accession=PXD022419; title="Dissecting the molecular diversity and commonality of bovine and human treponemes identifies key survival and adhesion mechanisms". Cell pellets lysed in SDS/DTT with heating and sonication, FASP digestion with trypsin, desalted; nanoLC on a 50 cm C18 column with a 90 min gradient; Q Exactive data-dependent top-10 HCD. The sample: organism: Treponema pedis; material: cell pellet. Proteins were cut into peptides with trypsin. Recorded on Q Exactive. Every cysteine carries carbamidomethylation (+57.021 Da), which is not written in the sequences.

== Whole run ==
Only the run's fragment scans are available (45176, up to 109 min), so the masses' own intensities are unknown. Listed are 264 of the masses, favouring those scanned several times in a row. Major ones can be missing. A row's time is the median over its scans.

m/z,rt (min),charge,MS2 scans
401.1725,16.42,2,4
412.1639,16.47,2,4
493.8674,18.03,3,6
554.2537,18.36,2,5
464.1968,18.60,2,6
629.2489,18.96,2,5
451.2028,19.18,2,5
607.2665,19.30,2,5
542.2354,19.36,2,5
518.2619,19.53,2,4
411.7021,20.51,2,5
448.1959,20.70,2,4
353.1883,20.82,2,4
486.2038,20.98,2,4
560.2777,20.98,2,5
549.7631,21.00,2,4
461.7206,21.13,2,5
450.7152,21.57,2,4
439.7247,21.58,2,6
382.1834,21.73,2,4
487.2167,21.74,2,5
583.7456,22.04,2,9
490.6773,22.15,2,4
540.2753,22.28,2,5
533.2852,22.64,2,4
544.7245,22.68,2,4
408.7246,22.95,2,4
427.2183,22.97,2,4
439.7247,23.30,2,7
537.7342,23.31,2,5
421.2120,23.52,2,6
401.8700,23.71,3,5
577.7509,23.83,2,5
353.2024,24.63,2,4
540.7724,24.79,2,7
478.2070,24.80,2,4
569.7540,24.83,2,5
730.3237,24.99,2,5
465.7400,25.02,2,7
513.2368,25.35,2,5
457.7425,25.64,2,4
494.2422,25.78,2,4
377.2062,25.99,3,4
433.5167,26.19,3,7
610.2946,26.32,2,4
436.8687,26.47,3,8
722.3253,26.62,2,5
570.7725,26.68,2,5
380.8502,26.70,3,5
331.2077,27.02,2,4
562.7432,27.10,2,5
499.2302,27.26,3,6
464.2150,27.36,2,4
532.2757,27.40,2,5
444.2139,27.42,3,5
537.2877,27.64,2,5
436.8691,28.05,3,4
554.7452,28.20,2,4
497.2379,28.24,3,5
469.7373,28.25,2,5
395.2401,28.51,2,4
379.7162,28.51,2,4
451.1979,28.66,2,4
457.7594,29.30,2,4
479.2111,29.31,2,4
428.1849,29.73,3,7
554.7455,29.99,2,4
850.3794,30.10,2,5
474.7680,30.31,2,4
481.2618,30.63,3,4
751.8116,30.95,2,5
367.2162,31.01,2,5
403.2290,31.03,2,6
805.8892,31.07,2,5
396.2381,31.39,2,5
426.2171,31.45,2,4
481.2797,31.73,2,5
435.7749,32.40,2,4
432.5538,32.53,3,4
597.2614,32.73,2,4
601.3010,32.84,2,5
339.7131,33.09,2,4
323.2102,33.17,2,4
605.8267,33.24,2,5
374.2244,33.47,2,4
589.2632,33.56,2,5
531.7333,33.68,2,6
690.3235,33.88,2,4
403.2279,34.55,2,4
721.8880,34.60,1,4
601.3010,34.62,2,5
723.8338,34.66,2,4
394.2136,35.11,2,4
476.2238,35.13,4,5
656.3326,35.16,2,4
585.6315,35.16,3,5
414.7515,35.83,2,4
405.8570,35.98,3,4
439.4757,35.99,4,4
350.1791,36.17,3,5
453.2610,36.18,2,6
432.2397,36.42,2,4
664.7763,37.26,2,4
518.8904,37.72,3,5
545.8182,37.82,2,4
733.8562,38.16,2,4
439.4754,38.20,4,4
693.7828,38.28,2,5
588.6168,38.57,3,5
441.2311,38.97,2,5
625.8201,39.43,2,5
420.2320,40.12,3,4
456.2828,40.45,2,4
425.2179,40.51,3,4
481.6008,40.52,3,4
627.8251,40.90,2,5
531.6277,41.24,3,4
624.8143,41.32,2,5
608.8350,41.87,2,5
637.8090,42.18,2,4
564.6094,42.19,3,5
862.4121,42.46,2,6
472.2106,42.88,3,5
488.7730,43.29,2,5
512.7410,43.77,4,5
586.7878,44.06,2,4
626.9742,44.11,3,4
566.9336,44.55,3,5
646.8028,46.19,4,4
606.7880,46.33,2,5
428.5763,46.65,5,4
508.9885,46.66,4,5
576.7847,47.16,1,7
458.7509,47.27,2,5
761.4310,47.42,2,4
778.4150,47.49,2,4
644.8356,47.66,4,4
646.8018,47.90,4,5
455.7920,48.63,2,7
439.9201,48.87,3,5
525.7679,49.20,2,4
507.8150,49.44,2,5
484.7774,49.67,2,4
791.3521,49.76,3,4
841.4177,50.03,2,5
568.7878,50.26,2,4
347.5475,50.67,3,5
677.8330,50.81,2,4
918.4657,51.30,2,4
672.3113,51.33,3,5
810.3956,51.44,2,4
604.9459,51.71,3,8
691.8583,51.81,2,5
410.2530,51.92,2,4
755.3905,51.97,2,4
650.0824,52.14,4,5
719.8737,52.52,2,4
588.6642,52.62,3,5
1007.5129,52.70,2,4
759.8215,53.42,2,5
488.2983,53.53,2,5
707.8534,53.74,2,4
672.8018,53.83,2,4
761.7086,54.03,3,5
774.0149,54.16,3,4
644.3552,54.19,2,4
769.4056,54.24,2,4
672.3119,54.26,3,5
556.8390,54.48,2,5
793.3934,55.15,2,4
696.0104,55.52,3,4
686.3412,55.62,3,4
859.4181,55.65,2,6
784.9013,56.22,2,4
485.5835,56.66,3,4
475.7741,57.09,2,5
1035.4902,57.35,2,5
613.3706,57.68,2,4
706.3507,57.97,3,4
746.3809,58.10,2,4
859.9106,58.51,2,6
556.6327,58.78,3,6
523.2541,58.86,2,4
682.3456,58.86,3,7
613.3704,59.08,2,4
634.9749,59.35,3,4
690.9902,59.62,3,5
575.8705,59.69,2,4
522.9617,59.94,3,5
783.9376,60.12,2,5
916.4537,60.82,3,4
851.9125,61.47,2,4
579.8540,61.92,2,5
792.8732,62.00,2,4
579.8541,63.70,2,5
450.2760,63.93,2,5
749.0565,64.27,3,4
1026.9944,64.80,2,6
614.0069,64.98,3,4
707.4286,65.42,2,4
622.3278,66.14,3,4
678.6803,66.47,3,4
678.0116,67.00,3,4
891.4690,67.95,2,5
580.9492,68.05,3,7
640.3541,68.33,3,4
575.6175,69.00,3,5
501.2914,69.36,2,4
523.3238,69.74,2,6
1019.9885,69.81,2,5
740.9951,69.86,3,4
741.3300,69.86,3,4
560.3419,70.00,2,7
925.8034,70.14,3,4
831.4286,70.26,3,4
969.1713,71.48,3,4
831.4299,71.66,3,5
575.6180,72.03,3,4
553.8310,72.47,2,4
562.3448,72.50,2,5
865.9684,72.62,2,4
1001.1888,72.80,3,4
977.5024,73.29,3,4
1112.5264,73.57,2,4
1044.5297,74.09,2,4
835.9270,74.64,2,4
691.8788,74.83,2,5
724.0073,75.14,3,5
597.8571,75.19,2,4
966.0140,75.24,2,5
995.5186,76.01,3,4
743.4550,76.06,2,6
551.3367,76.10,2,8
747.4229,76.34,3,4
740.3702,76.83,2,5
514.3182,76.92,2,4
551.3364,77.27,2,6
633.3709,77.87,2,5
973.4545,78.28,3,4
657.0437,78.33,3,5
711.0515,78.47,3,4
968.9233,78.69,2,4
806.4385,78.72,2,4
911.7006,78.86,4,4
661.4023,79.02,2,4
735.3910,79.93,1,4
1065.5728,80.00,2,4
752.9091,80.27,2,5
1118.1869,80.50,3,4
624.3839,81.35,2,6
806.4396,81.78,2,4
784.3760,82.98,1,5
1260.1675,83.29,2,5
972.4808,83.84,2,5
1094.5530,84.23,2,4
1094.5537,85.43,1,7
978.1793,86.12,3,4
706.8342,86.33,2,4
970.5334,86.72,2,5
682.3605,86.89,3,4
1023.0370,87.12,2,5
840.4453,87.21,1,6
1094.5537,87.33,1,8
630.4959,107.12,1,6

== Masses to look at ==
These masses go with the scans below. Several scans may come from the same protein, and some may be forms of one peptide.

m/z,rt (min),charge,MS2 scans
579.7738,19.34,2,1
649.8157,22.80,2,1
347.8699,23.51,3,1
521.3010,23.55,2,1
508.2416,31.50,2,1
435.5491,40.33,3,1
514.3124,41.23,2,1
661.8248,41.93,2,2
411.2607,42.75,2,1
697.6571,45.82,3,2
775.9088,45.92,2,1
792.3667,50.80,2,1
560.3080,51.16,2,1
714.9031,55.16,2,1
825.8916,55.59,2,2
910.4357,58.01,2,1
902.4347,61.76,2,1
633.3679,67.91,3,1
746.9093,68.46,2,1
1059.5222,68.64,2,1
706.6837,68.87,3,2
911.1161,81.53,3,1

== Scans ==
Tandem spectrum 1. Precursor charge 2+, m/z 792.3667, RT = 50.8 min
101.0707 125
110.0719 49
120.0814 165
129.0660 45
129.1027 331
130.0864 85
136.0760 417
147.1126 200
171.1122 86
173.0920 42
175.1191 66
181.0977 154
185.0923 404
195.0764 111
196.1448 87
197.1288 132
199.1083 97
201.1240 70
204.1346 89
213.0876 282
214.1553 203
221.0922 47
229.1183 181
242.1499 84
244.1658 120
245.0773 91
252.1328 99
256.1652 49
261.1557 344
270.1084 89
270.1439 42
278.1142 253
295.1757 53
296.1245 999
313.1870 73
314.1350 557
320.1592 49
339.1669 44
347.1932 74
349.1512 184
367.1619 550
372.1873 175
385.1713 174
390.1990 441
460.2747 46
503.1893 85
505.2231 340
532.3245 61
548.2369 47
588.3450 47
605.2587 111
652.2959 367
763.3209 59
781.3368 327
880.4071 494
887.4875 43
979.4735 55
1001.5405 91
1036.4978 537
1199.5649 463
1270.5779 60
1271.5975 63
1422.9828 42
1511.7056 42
Ions assigned: y1 +K (147.1126), y2 +G (204.1346), y3 +G (261.1557), y4 +E (390.1990), y5 +D (505.2231), y6 +F (652.2959), y7 +E (781.3368), y8 +V (880.4071), y9 +V (979.4735), y10 +G (1036.4978), y11 +Y (1199.5649), b2 +DP (213.0876), b3 +T (314.1350), b4 +A (385.1713), b5 +Y (548.2369), b6 +G (605.2587), y1-H2O (129.1027), y1-NH3 (130.0864), y4-H2O (372.1873), y7-H2O (763.3209), b2-H2O (195.0764), b3-H2O (296.1245), b4-H2O (367.1619), a2 (185.0923), internal-PT-CO (171.1122), internal-TA (173.0920), internal-PT-H2O (181.0977), internal-PT (199.1083), internal-VE-CO (201.1240), internal-YG (221.0922), internal-VE (229.1183), internal-DE (245.0773), internal-PTA-H2O (252.1328), internal-GVV (256.1652), internal-PTA (270.1439), internal-YGV (320.1592), immonium F (120.0814), immonium Y (136.0760)
Likeliest peptide: DPTAYGVVEFDEGGK
Probability correct: 0.99

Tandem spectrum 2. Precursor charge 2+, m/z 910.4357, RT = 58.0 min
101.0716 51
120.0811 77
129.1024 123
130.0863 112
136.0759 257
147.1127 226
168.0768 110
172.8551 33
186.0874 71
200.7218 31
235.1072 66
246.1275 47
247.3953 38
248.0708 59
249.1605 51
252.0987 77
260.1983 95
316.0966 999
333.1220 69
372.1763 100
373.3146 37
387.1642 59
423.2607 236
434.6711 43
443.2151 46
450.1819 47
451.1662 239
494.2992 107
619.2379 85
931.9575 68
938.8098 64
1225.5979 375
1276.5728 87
Ions assigned: y1 +K (147.1127), y2 +L (260.1983), y3 +Y (423.2607), y4 +A (494.2992), y10 (1225.5979), b2 +QG (186.0874), b3 +M[Oxidation] (333.1220), y1-H2O (129.1024), y1-NH3 (130.0863), b2-H2O (168.0768), b3-NH3 (316.0966), a1 (101.0716), internal-AY (235.1072), internal-SC (248.0708), internal-IEE (372.1763), internal-EEIA (443.2151), immonium Y (136.0759)
Likeliest peptide: QGM[Oxidation]YVSCIEEIAYLK
Probability correct: 0.99

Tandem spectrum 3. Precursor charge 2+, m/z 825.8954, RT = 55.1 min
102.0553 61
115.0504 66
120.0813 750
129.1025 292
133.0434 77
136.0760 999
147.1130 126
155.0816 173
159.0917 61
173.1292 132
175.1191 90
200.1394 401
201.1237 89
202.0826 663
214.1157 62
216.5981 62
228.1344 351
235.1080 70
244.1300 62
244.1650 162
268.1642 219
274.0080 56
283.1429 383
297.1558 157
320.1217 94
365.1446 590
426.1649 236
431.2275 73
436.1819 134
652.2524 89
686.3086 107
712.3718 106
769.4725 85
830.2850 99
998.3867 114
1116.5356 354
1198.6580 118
Ions assigned: y1 +K (147.1130), y5 (686.3086), y9 (1116.5356), b2 +SN (202.0826), b3 +Y (365.1446), b4 +A (436.1819), y1-H2O (129.1025), y2-NH3 (244.1300), internal-PG (155.0816), internal-YA (235.1080), internal-AVP (268.1642), internal-FYD (426.1649), internal-YAVP (431.2275), immonium F (120.0813), immonium Y (136.0760)
Likeliest peptide: SNYAVPGLYFYDNK
Probability correct: 0.90

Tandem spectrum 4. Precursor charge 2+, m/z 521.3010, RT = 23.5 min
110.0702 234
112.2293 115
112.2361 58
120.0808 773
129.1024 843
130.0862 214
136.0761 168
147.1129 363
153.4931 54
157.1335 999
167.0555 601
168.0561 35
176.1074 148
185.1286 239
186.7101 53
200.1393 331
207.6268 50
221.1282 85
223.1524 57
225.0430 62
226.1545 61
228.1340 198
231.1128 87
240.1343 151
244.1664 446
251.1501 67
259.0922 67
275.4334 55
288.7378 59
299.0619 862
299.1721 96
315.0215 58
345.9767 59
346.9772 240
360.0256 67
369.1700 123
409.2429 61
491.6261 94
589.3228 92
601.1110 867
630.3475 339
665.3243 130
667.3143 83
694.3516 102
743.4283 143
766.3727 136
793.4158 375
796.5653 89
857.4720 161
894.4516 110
Ions assigned: y1 +K (147.1129), y2 +P (244.1664), y5 +EEK (630.3475), y6 +I (743.4283), y7 +N (857.4720), b2 +AL (185.1286), b3 +N (299.1721), y1-H2O (129.1024), y1-NH3 (130.0862), y2-H2O (226.1545), a2 (157.1335)
Likeliest peptide: ALNIEEKPK
Probability correct: 0.99

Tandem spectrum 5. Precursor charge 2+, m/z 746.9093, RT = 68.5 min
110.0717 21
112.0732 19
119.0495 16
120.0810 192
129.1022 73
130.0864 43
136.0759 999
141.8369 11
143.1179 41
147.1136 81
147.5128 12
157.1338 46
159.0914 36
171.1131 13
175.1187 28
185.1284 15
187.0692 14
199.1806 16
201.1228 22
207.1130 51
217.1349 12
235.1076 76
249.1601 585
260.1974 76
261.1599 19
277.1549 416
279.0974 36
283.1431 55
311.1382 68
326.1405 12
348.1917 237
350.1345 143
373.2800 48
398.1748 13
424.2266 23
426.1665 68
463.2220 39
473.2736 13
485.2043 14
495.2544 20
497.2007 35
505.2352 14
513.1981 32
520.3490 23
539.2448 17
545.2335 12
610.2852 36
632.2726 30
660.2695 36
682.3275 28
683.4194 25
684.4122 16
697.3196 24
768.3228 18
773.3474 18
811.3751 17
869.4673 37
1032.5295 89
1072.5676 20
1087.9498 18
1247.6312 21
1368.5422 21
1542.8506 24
Ions assigned: y1 +K (147.1136), y2 +L (260.1974), y3 +I (373.2800), y4 +F (520.3490), y5 +Y (683.4194), y7 +AD (869.4673), y8 +Y (1032.5295), b2 +LY (277.1549), b3 +A (348.1917), y1-H2O (129.1022), y1-NH3 (130.0864), a2 (249.1601), internal-AL-CO (157.1338), internal-AL (185.1284), internal-AD (187.0692), internal-YA-CO (207.1130), internal-YA (235.1076), internal-FI (261.1599), internal-DY (279.0974), internal-YF-CO (283.1431), internal-YF (311.1382), internal-YAD (350.1345), internal-DYF (426.1665), internal-LYAD (463.2220), internal-ADYF (497.2007), internal-YADY (513.1981), immonium F (120.0810), immonium Y (136.0759)
Likeliest peptide: LYALYADYFILK
Probability correct: 0.99

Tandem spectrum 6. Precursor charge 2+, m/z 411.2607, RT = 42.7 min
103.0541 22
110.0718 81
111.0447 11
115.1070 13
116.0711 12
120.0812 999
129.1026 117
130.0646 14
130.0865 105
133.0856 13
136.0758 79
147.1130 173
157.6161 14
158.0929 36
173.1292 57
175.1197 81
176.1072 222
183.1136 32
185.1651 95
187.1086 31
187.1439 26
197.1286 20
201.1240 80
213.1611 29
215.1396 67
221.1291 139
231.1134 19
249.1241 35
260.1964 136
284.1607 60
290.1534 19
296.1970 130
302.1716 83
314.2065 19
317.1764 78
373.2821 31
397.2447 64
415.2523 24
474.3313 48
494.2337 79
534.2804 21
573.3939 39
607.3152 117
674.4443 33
Ions assigned: y1 +K (147.1130), y2 +I (260.1964), y3 +L (373.2821), y4 +T (474.3313), y5 +V (573.3939), y6 +T (674.4443), b2 +FT (249.1241), y1-H2O (129.1026), y1-NH3 (130.0865), b2-H2O (231.1134), a2 (221.1291), internal-TV-CO (173.1292), internal-TV-H2O (183.1136), internal-TL-CO (187.1439), internal-TL-H2O (197.1286), internal-TV (201.1240), internal-TL (215.1396), internal-TVT-H2O (284.1607), internal-VTL-H2O (296.1970), internal-TVT (302.1716), internal-VTL (314.2065), internal-TVTL (415.2523), immonium F (120.0812)
Likeliest peptide: FTVTLIK
Probability correct: 0.99

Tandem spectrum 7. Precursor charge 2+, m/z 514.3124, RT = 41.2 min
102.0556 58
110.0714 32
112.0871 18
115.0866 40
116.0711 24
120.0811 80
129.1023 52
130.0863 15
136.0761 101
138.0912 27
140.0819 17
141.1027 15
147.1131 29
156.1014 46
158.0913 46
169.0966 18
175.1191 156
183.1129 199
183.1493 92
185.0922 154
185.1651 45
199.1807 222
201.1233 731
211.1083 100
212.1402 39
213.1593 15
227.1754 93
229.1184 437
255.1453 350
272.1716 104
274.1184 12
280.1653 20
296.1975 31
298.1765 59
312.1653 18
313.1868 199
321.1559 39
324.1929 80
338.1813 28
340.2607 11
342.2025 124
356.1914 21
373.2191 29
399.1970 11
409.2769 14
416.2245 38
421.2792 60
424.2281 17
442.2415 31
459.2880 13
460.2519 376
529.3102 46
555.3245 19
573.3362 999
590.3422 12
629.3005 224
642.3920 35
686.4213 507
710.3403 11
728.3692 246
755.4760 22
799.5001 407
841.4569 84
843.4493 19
Ions assigned: y1 +R (175.1191), y2 +P (272.1716), y3 +T (373.2191), y4 +S (460.2519), y5 +I (573.3362), y6 +I (686.4213), y7 +L (799.5001), b2 +EV (229.1184), b3 +L (342.2025), y1-NH3 (158.0913), y2-NH3 (255.1453), y3-NH3 (356.1914), y4-H2O (442.2415), y5-H2O (555.3245), b2-H2O (211.1083), b3-H2O (324.1929), a1 (102.0556), a2 (201.1233), internal-VL-CO (185.1651), internal-LI-CO (199.1807), internal-VL (213.1593), internal-LI (227.1754), internal-LII (340.2607), immonium R-NH3 (112.0871)
Likeliest peptide: EVLIISTPR
Probability correct: 0.99
Likely also present: SPIVGSFYR, 2+, precursor 513.28. Ions: b2 (185.0922), b3 (298.1765), y2 (338.1813), y5 (629.3005), y6 (728.3692), y7 (841.4569)

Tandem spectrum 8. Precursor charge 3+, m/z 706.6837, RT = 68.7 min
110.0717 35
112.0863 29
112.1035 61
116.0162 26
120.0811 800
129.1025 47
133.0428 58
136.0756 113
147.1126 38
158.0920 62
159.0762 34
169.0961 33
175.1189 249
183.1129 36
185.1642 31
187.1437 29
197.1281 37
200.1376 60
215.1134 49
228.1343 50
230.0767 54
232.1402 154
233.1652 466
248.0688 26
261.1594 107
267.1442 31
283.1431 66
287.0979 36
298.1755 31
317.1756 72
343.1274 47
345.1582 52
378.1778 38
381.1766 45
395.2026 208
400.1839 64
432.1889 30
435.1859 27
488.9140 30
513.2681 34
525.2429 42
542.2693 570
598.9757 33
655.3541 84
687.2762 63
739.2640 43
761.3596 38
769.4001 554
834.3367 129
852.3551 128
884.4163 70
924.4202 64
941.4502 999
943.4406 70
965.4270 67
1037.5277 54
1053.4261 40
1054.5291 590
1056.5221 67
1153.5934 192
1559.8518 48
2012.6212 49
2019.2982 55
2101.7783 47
Ions assigned: y1 +R (175.1189), y2 +G (232.1402), y3 +Y (395.2026), y4 +F (542.2693), y5 +I (655.3541), y6 +N (769.4001), y7 +D (884.4163), y8 +G (941.4502), y9 +L (1054.5291), y10 +V (1153.5934), b2 +FI (261.1594), b8 (852.3551), b9 +L (965.4270), y1-NH3 (158.0920), y2-NH3 (215.1134), y3-NH3 (378.1778), y4-NH3 (525.2429), y8-NH3 (924.4202), b8-H2O (834.3367), a2 (233.1652), internal-GT (159.0762), internal-NI-CO (200.1376), internal-NI (228.1343), internal-DN (230.0767), internal-SC (248.0688), internal-GDN (287.0979), internal-CAL (345.1582), internal-LGDN (400.1839), internal-SCAL (432.1889), immonium R-NH3 (112.0863), immonium F (120.0811), immonium C(cam) (133.0428), immonium Y (136.0756)
Likeliest peptide: FIGTDSCALVLGDNIFYGR
Probability correct: 0.99

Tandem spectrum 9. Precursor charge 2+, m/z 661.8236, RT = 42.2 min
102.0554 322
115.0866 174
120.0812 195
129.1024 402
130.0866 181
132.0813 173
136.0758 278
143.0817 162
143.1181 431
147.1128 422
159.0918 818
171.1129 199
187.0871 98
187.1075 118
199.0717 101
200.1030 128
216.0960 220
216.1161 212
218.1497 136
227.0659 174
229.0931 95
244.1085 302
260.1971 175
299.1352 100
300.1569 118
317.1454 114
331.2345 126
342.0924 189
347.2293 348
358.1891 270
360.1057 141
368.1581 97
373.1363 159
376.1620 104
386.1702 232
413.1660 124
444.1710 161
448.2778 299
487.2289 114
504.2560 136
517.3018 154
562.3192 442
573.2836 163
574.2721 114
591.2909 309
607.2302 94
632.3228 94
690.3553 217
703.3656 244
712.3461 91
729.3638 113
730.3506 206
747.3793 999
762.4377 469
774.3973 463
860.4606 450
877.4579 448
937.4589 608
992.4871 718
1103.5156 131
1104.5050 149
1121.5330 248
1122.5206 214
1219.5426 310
Ions assigned: y1 +K (147.1128), y2 +A (218.1497), y3 +I (331.2345), y5 +AD (517.3018), y6 +D (632.3228), y7 +A (703.3656), y8 +A (774.3973), y9 +Y (937.4589), b2 +AA (143.0817), b3 +G (200.1030), y1-H2O (129.1024), y1-NH3 (130.0866), a2 (115.0866), internal-ADI (300.1569), internal-ADAD (373.1363), immonium Y (136.0758), immonium W (159.0918)
Likeliest peptide: AAGWYAADADIAK
Probability correct: 0.99
Likely also present: KNNFSVGIEDDVTNTSIK, 3+, precursor 661.00. Ions: y2 (260.1971), y3 (347.2293), y4 (448.2778), b4 (504.2560), y5 (562.3192), b5 (591.2909), b6 (690.3553), b7 (747.3793), y7 (762.4377), b8 (860.4606), y8 (877.4579), y9 (992.4871), y10 (1121.5330)

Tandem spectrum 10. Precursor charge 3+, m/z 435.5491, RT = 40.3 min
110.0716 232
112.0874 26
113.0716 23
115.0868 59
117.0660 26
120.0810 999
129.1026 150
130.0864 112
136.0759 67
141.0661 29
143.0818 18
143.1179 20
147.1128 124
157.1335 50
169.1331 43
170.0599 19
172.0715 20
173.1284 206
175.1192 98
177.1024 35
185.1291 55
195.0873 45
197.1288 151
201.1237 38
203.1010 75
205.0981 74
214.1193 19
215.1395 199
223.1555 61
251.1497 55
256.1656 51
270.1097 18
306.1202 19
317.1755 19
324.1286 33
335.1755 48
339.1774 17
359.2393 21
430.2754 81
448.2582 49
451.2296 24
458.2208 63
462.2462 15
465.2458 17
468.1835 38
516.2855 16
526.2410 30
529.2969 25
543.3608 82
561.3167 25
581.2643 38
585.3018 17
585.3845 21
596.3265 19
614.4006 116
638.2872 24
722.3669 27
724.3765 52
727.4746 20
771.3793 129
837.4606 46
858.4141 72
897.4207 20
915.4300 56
Ions assigned: y1 +K (147.1128), y3 +GM (335.1755), y4 +L (448.2582), y7 +GEH (771.3793), y8 +S (858.4141), y9 +G (915.4300), y9++ (458.2208), y1-H2O (129.1026), y1-NH3 (130.0864), y9-H2O (897.4207), a2 (215.1395), internal-FG-CO (177.1024), internal-FG (205.0981), internal-HL-CO (223.1555), internal-HL (251.1497), internal-GEH-H2O (306.1202), internal-GEH (324.1286), immonium H (110.0716), immonium F (120.0810)
Likeliest peptide: ELFGSGEHLGMK
Probability correct: 0.99
Likely also present: AALAIAAIR, 2+, precursor 435.28. Ions: b2 (143.0818), y1 (175.1192), b3 (256.1656), y3 (359.2393), y4 (430.2754), y5 (543.3608), y6 (614.4006)

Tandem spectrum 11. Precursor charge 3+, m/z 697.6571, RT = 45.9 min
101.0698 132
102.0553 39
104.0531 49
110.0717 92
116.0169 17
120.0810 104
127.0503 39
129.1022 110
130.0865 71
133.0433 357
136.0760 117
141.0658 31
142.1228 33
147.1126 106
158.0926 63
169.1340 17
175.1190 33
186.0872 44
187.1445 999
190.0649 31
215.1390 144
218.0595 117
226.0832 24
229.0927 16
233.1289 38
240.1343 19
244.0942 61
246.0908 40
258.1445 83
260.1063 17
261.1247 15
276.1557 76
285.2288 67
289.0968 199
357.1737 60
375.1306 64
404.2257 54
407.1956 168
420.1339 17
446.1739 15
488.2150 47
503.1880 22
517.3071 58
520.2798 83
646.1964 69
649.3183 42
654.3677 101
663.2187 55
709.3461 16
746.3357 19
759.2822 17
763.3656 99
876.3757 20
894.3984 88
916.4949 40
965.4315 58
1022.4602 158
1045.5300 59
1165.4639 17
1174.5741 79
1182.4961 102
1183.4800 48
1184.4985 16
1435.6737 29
Ions assigned: y1 +R (175.1190), y4 +AAS (404.2257), y5 +L (517.3071), y6 +H (654.3677), y8 +YV (916.4949), y9 +E (1045.5300), y10 +E (1174.5741), b2 +NA (186.0872), y12-NH3++ (709.3461), a2 (158.0926), immonium E (102.0553), immonium H (110.0717), immonium Y (136.0760)
Likeliest peptide: NAENNNPYEEYVHLAASR
Probability correct: 0.90

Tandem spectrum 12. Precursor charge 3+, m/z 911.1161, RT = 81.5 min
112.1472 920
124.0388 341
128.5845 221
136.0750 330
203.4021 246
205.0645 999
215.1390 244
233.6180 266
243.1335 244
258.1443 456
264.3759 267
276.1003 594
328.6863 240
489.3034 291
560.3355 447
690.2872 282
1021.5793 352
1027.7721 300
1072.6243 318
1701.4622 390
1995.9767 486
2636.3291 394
Ions assigned: y4 (489.3034), y5 +A (560.3355), y9 (1021.5793), b2 +GM[Oxidation] (205.0645), b3 +A (276.1003), b6 +WLD (690.2872), y2-NH3 (258.1443), internal-TI (215.1390), internal-LE (243.1335), immonium Y (136.0750)
Likeliest peptide: GM[Oxidation]AWLDTGTYDGLLEASNFIATIQK
Probability correct: 0.90

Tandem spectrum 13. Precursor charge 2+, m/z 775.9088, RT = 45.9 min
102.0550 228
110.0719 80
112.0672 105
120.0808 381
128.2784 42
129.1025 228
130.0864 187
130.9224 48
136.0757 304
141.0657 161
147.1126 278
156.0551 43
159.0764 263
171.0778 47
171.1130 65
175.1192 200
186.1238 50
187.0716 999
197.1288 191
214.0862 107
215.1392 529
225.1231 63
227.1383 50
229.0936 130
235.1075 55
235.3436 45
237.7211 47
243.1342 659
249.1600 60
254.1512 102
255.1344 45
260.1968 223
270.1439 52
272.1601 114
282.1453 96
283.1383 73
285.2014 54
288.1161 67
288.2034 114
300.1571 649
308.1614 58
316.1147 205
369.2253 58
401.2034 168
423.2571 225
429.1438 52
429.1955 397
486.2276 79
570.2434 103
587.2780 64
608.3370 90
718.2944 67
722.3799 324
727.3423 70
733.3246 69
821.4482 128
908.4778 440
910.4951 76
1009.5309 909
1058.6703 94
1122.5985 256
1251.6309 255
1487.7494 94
Ions assigned: y1 +K (147.1126), y2 +L (260.1968), y3 +Y (423.2571), y5 +NA (608.3370), y6 +N (722.3799), y7 +V (821.4482), y8 +S (908.4778), y9 +T (1009.5309), y10 +I (1122.5985), b2 +GE (187.0716), b3 +I (300.1571), b4 +E (429.1955), y1-H2O (129.1025), y1-NH3 (130.0864), b3-H2O (282.1453), a2 (159.0764), a3 (272.1601), a4 (401.2034), internal-IT-H2O (197.1288), internal-IT (215.1392), internal-EI-H2O (225.1231), internal-NN (229.0936), internal-AY (235.1075), internal-EI (243.1342), immonium E (102.0550), immonium Y (136.0757)
Likeliest peptide: GEIEITSVNNAYLK
Probability correct: 0.99

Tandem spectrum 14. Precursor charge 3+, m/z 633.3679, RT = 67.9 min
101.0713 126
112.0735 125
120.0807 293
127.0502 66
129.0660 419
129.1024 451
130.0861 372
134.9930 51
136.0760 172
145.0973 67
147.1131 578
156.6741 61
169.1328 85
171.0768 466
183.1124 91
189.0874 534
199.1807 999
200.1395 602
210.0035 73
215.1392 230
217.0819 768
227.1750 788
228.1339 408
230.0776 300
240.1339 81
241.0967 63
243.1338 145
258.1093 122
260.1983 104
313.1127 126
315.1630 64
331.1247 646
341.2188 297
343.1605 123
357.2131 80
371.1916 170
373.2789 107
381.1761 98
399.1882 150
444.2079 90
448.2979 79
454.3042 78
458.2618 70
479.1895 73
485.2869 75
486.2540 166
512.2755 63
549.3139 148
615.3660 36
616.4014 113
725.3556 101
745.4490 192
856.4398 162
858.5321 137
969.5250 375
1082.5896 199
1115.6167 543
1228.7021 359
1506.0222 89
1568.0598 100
Ions assigned: y1 +K (147.1131), y2 +I (260.1983), y3 +I (373.2789), y5 +KD (616.4014), y6 +E (745.4490), y7 +I (858.5321), y9 +EQ (1115.6167), y10 +I (1228.7021), b2 +TD (217.0819), b3 +N (331.1247), b4 +I (444.2079), y1-H2O (129.1024), y1-NH3 (130.0861), y8-NH3++ (485.2869), y9-H2O++ (549.3139), b3-H2O (313.1127), a2 (189.0874), internal-NIL (341.2188), internal-DNI (343.1605), internal-KDI (357.2131), internal-IEQ (371.1916), internal-NILI (454.3042), internal-IEKD (486.2540), immonium Q (101.0713)
Likeliest peptide: TDNILIIEQIEKDIIK
Probability correct: 0.99

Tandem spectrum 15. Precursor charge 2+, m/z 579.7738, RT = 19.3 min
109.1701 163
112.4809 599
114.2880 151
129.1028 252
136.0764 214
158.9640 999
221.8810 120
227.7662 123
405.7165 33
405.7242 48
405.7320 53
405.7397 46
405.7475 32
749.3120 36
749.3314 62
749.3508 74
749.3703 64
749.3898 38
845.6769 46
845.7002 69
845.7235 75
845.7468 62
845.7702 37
Ions assigned: nothing assigned
Likeliest peptide: unidentified

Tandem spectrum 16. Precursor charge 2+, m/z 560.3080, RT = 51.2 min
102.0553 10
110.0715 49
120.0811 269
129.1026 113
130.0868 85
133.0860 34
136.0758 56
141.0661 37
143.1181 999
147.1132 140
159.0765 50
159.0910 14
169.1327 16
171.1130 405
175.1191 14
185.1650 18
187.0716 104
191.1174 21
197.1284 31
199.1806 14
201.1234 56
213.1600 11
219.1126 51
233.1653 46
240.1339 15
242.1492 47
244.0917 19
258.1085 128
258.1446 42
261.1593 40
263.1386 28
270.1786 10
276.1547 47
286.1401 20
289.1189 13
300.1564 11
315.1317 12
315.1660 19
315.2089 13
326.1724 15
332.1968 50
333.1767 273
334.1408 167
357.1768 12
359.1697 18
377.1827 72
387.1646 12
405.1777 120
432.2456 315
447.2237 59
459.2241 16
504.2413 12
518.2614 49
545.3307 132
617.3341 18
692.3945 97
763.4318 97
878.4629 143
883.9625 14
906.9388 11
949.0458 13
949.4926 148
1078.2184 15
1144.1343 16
Ions assigned: y1 +K (147.1132), y2 +E (276.1547), y3 +G (333.1767), y4 +V (432.2456), y5 +I (545.3307), y6 +F (692.3945), y7 +A (763.4318), y8 +D (878.4629), y9 +A (949.4926), b2 +GL (171.1130), b3 +A (242.1492), b4 +D (357.1768), y1-H2O (129.1026), y1-NH3 (130.0868), y2-H2O (258.1446), y3-H2O (315.1660), a2 (143.1181), internal-AD-CO (159.0765), internal-IV-CO (185.1650), internal-AD (187.0716), internal-AF-CO (191.1174), internal-IV (213.1600), internal-AF (219.1126), internal-FI-CO (233.1653), internal-ADA (258.1085), internal-FI (261.1593), internal-IVG (270.1786), internal-VGE (286.1401), internal-LAD (300.1564), internal-AFI (332.1968), internal-DAF (334.1408), internal-ADAF (405.1777), internal-DAFI (447.2237), immonium E (102.0553), immonium F (120.0811)
Likeliest peptide: GLADAFIVGEK
Probability correct: 0.99

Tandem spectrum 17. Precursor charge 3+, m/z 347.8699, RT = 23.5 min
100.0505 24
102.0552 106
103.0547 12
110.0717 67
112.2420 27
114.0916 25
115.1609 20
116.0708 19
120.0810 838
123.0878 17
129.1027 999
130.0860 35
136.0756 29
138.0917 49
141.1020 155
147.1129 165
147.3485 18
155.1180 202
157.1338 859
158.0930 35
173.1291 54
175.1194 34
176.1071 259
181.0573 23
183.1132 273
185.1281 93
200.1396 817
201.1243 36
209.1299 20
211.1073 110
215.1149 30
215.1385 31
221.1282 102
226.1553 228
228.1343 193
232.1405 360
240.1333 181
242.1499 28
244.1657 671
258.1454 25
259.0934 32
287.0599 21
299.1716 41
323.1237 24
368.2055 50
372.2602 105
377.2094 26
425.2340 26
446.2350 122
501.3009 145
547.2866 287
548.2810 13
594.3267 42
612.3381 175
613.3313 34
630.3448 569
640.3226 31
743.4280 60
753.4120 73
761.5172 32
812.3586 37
Same neutral mass as scan 4, in a different charge state and at about the same time. Shared peaks include that scan's b2, b3, y1, y2, y5 and y6.
Ions assigned: y1 +K (147.1129), y2 +P (244.1657), y3 +K (372.2602), y4 +E (501.3009), y5 +E (630.3448), y6 +I (743.4280), b2 +AL (185.1281), b3 +N (299.1716), y1-H2O (129.1027), y1-NH3 (130.0860), y2-H2O (226.1553), y4-H2O++ (242.1499), y5-H2O (612.3381), a2 (157.1338), immonium E (102.0552)
Likeliest peptide: ALNIEEKPK
Probability correct: 0.99

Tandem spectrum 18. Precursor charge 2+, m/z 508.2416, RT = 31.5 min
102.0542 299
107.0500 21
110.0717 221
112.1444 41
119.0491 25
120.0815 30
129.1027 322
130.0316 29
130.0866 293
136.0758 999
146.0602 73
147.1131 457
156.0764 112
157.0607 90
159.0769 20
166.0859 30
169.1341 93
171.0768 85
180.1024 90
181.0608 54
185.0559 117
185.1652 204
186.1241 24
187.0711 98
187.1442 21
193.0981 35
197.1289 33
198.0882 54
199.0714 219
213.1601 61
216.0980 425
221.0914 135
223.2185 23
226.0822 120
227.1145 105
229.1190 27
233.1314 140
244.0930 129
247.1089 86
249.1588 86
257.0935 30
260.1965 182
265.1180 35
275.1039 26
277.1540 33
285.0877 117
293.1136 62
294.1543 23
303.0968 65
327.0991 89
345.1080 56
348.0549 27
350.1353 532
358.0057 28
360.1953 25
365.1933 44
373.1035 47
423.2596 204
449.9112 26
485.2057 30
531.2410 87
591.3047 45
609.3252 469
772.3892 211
Ions assigned: y1 +K (147.1131), y2 +L (260.1965), y3 +Y (423.2596), y5 +GE (609.3252), y6 +Y (772.3892), b2 +NE (244.0930), y1-H2O (129.1027), y1-NH3 (130.0866), b2-H2O (226.0822), a2 (216.0980), internal-GE-CO (159.0769), internal-GE (187.0711), internal-YG-CO (193.0981), internal-YG (221.0914), internal-YL-CO (249.1588), internal-EY-CO (265.1180), internal-EY-H2O (275.1039), internal-YL (277.1540), internal-EY (293.1136), internal-EYG (350.1353), immonium E (102.0542), immonium Y (136.0758)
Likeliest peptide: NEYGEYLK
Probability correct: 0.80

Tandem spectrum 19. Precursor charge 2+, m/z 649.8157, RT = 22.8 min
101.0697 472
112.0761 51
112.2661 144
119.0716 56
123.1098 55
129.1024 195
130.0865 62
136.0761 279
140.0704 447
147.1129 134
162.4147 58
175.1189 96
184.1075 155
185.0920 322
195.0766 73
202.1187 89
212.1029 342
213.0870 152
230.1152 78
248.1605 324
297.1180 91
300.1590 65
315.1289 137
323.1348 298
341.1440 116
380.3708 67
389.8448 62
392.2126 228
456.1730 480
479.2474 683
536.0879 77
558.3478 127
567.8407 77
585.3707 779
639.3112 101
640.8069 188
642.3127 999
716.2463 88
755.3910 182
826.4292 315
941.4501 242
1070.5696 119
Ions assigned: y1 +K (147.1129), y2 +T (248.1605), y4 +GS (392.2126), y5 +S (479.2474), y6 +Y (642.3127), y7 +I (755.3910), y8 +A (826.4292), y9 +D (941.4501), b2 +QT (230.1152), y1-H2O (129.1024), y1-NH3 (130.0865), b2-H2O (212.1029), b2-NH3 (213.0870), b3-NH3 (341.1440), b4-NH3 (456.1730), b6-H2O (639.3112), a1 (101.0697), a2 (202.1187), p-H2O++ (640.8069), internal-QDA (315.1289), immonium Y (136.0761)
Likeliest peptide: QTQDAIYSGSTK
Probability correct: 0.99

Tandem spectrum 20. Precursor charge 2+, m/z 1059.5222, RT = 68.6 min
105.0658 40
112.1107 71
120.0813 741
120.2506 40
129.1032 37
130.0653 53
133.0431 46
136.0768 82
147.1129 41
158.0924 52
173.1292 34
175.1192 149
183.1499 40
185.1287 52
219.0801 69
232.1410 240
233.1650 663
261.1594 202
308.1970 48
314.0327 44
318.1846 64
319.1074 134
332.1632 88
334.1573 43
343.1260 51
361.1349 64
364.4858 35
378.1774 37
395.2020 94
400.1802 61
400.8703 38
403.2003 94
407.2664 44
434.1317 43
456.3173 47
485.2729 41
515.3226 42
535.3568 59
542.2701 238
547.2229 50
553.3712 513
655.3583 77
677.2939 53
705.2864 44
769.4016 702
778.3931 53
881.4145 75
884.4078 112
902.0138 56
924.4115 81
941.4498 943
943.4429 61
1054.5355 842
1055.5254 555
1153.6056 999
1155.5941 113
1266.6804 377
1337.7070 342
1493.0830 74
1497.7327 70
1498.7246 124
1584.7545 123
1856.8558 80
Same neutral mass as scan 8, in a different charge state and at about the same time. Recurring here: that scan's y2, y3, y4, y5, y6, y8, y9 and y10.
Ions assigned: y1 +R (175.1192), y2 +G (232.1410), y3 +Y (395.2020), y4 +F (542.2701), y5 +I (655.3583), y6 +N (769.4016), y8 +GD (941.4498), y9 +L (1054.5355), y10 +V (1153.6056), y11 +L (1266.6804), y12 +A (1337.7070), y13 +C (1497.7327), y14 +S (1584.7545), b2 +FI (261.1594), b3 +G (318.1846), y1-NH3 (158.0924), y3-NH3 (378.1774), y8-NH3 (924.4115), a2 (233.1650), internal-AL (185.1287), internal-SCA (319.1074), internal-GTDS (361.1349), internal-LGDN (400.1802), internal-DSCA (434.1317), immonium F (120.0813), immonium C(cam) (133.0431), immonium Y (136.0768), y13 M+1 (1498.7246)
Likeliest peptide: FIGTDSCALVLGDNIFYGR
Probability correct: 0.99

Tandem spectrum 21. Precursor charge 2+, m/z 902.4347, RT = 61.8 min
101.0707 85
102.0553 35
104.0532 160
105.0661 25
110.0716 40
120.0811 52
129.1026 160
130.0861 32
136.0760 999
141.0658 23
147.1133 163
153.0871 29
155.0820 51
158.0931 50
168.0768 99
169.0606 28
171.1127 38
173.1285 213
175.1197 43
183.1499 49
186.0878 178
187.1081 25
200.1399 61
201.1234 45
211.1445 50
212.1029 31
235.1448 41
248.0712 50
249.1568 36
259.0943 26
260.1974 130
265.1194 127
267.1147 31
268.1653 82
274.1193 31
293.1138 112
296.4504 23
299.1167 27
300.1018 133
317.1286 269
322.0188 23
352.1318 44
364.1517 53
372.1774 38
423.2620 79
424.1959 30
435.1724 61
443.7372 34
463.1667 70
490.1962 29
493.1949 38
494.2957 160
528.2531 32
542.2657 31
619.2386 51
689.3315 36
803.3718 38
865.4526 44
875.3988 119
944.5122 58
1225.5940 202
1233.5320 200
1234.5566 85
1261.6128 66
Against scan 2, the neutral mass is about 16.00 Da lighter. Shared peaks include scan 2's b2, y1, y2, y3 and y4. Shifted by that mass: that scan's b3 to 317.1286.
Ions assigned: y1 +K (147.1133), y2 +L (260.1974), y3 +Y (423.2620), y4 +A (494.2957), b2 +QG (186.0878), b3 +M (317.1286), y1-H2O (129.1026), y1-NH3 (130.0861), b2-H2O (168.0768), b2-NH3 (169.0606), b3-H2O (299.1167), b3-NH3 (300.1018), b4-NH3 (463.1667), a1 (101.0707), a2 (158.0931), internal-VS (187.1081), internal-SC (248.0712), internal-EE (259.0943), internal-GMY (352.1318), internal-IEE (372.1774), internal-SCIE (490.1962), immonium E (102.0553), immonium M (104.0532), immonium Y (136.0760)
Likeliest peptide: QGMYVSCIEEIAYLK
Probability correct: 0.99
Likely also present: YEAELKPIMGEVIGTAEGEFTHER, 3+, precursor 902.78. Ions: y1 (175.1197), b2 (293.1138), b3 (364.1517), b4 (493.1949), y4 (542.2657), y7 (875.3988), b8 (944.5122), b11 (1261.6128)

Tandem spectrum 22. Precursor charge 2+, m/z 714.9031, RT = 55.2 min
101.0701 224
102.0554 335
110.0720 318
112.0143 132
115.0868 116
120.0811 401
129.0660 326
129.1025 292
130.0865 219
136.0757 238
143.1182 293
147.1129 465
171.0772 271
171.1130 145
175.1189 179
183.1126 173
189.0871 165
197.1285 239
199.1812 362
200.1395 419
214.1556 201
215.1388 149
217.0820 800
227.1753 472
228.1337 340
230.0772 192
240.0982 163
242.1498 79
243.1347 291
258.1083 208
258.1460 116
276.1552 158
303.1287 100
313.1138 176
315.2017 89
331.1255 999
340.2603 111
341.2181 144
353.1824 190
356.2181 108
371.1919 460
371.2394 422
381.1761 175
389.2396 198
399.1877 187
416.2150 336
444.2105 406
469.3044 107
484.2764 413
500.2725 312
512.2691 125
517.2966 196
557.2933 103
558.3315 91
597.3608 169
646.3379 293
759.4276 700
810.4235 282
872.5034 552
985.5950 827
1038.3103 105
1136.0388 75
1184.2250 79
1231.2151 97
Relative to scan 14, this peptide measures about 469.29 Da lighter. The peaks in common include that scan's b2, b3, b4 and y1. Moved by the same mass: that scan's y6 to 276.1552 (y2 here), y7 to 389.2396 (y3 here), y9 to 646.3379 (y5 here), y10 to 759.4276 (y6 here).
Ions assigned: y1 +K (147.1129), y2 +E (276.1552), y3 +I (389.2396), y4 +Q (517.2966), y5 +E (646.3379), y6 +I (759.4276), y7 +I (872.5034), y8 +L (985.5950), b2 +TD (217.0820), b3 +N (331.1255), b4 +I (444.2105), b5 +L (557.2933), y1-H2O (129.1025), y1-NH3 (130.0865), y2-H2O (258.1460), y4-NH3 (500.2725), b3-H2O (313.1138), a2 (189.0871), a3 (303.1287), a4 (416.2150), internal-ILI (340.2603), internal-NIL (341.2181), internal-IEQ-H2O (353.1824), internal-IIE (356.2181), internal-IEQ (371.1919), internal-LIIE (469.3044), internal-IIEQ (484.2764), immonium Q (101.0701), immonium E (102.0554)
Likeliest peptide: TDNILIIEQIEK
Probability correct: 0.99

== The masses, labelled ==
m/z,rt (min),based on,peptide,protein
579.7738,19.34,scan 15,unassigned,-
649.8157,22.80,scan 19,QTQDAIYSGSTK,Lipoprotein (S6A5A2)
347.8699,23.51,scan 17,ALNIEEKPK,rfbA
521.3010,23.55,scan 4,ALNIEEKPK,rfbA
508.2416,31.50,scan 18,NEYGEYLK (uncertain),"rfbA, if the peptide is right"
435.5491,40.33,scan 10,ELFGSGEHLGMK,rfbA
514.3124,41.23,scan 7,EVLIISTPR,rfbA
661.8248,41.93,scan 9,AAGWYAADADIAK,Lipoprotein (S6A5A2)
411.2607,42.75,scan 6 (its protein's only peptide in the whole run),FTVTLIK,Uncharacterized protein (S5ZUP2) (rests on one peptide)
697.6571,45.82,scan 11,NAENNNPYEEYVHLAASR,Lipoprotein (S6A5A2)
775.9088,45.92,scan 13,GEIEITSVNNAYLK,rfbA
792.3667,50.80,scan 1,DPTAYGVVEFDEGGK,rfbA
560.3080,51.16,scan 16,GLADAFIVGEK,rfbA
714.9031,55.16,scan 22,TDNILIIEQIEK,Lipoprotein (S6A5A2)
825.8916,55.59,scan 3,SNYAVPGLYFYDNK,rfbA
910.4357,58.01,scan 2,QGM[Oxidation]YVSCIEEIAYLK,rfbA
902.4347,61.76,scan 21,QGMYVSCIEEIAYLK,rfbA
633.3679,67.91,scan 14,TDNILIIEQIEKDIIK,Lipoprotein (S6A5A2)
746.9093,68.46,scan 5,LYALYADYFILK,Lipoprotein (S6A5A2)
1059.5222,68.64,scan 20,FIGTDSCALVLGDNIFYGR,rfbA
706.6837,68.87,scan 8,FIGTDSCALVLGDNIFYGR,rfbA
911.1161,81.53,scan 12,GM[Oxidation]AWLDTGTYDGLLEASNFIATIQK,rfbA

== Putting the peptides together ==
- Scans 1, 2, 3, 4, 7, 8, 10, 12, 13, 16, 17, 20 and 21: 10 peptides of Glucose-1-phosphate thymidylyltransferase (rfbA, S6A2J2, Treponema pedis). These scans cover residues 48-56, 63-74, 85-114, 142-165, 169-182, 196-209, 221-245 and 247-261 of its 291 residues. Scan 18 may belong here too.
- Scans 5, 9, 11, 14, 19 and 22: 6 peptides of Lipoprotein (TPE_2719, S6A5A2, Treponema pedis). These scans cover residues 22-49, 87-98, 110-127 and 254-266 of its 356 residues.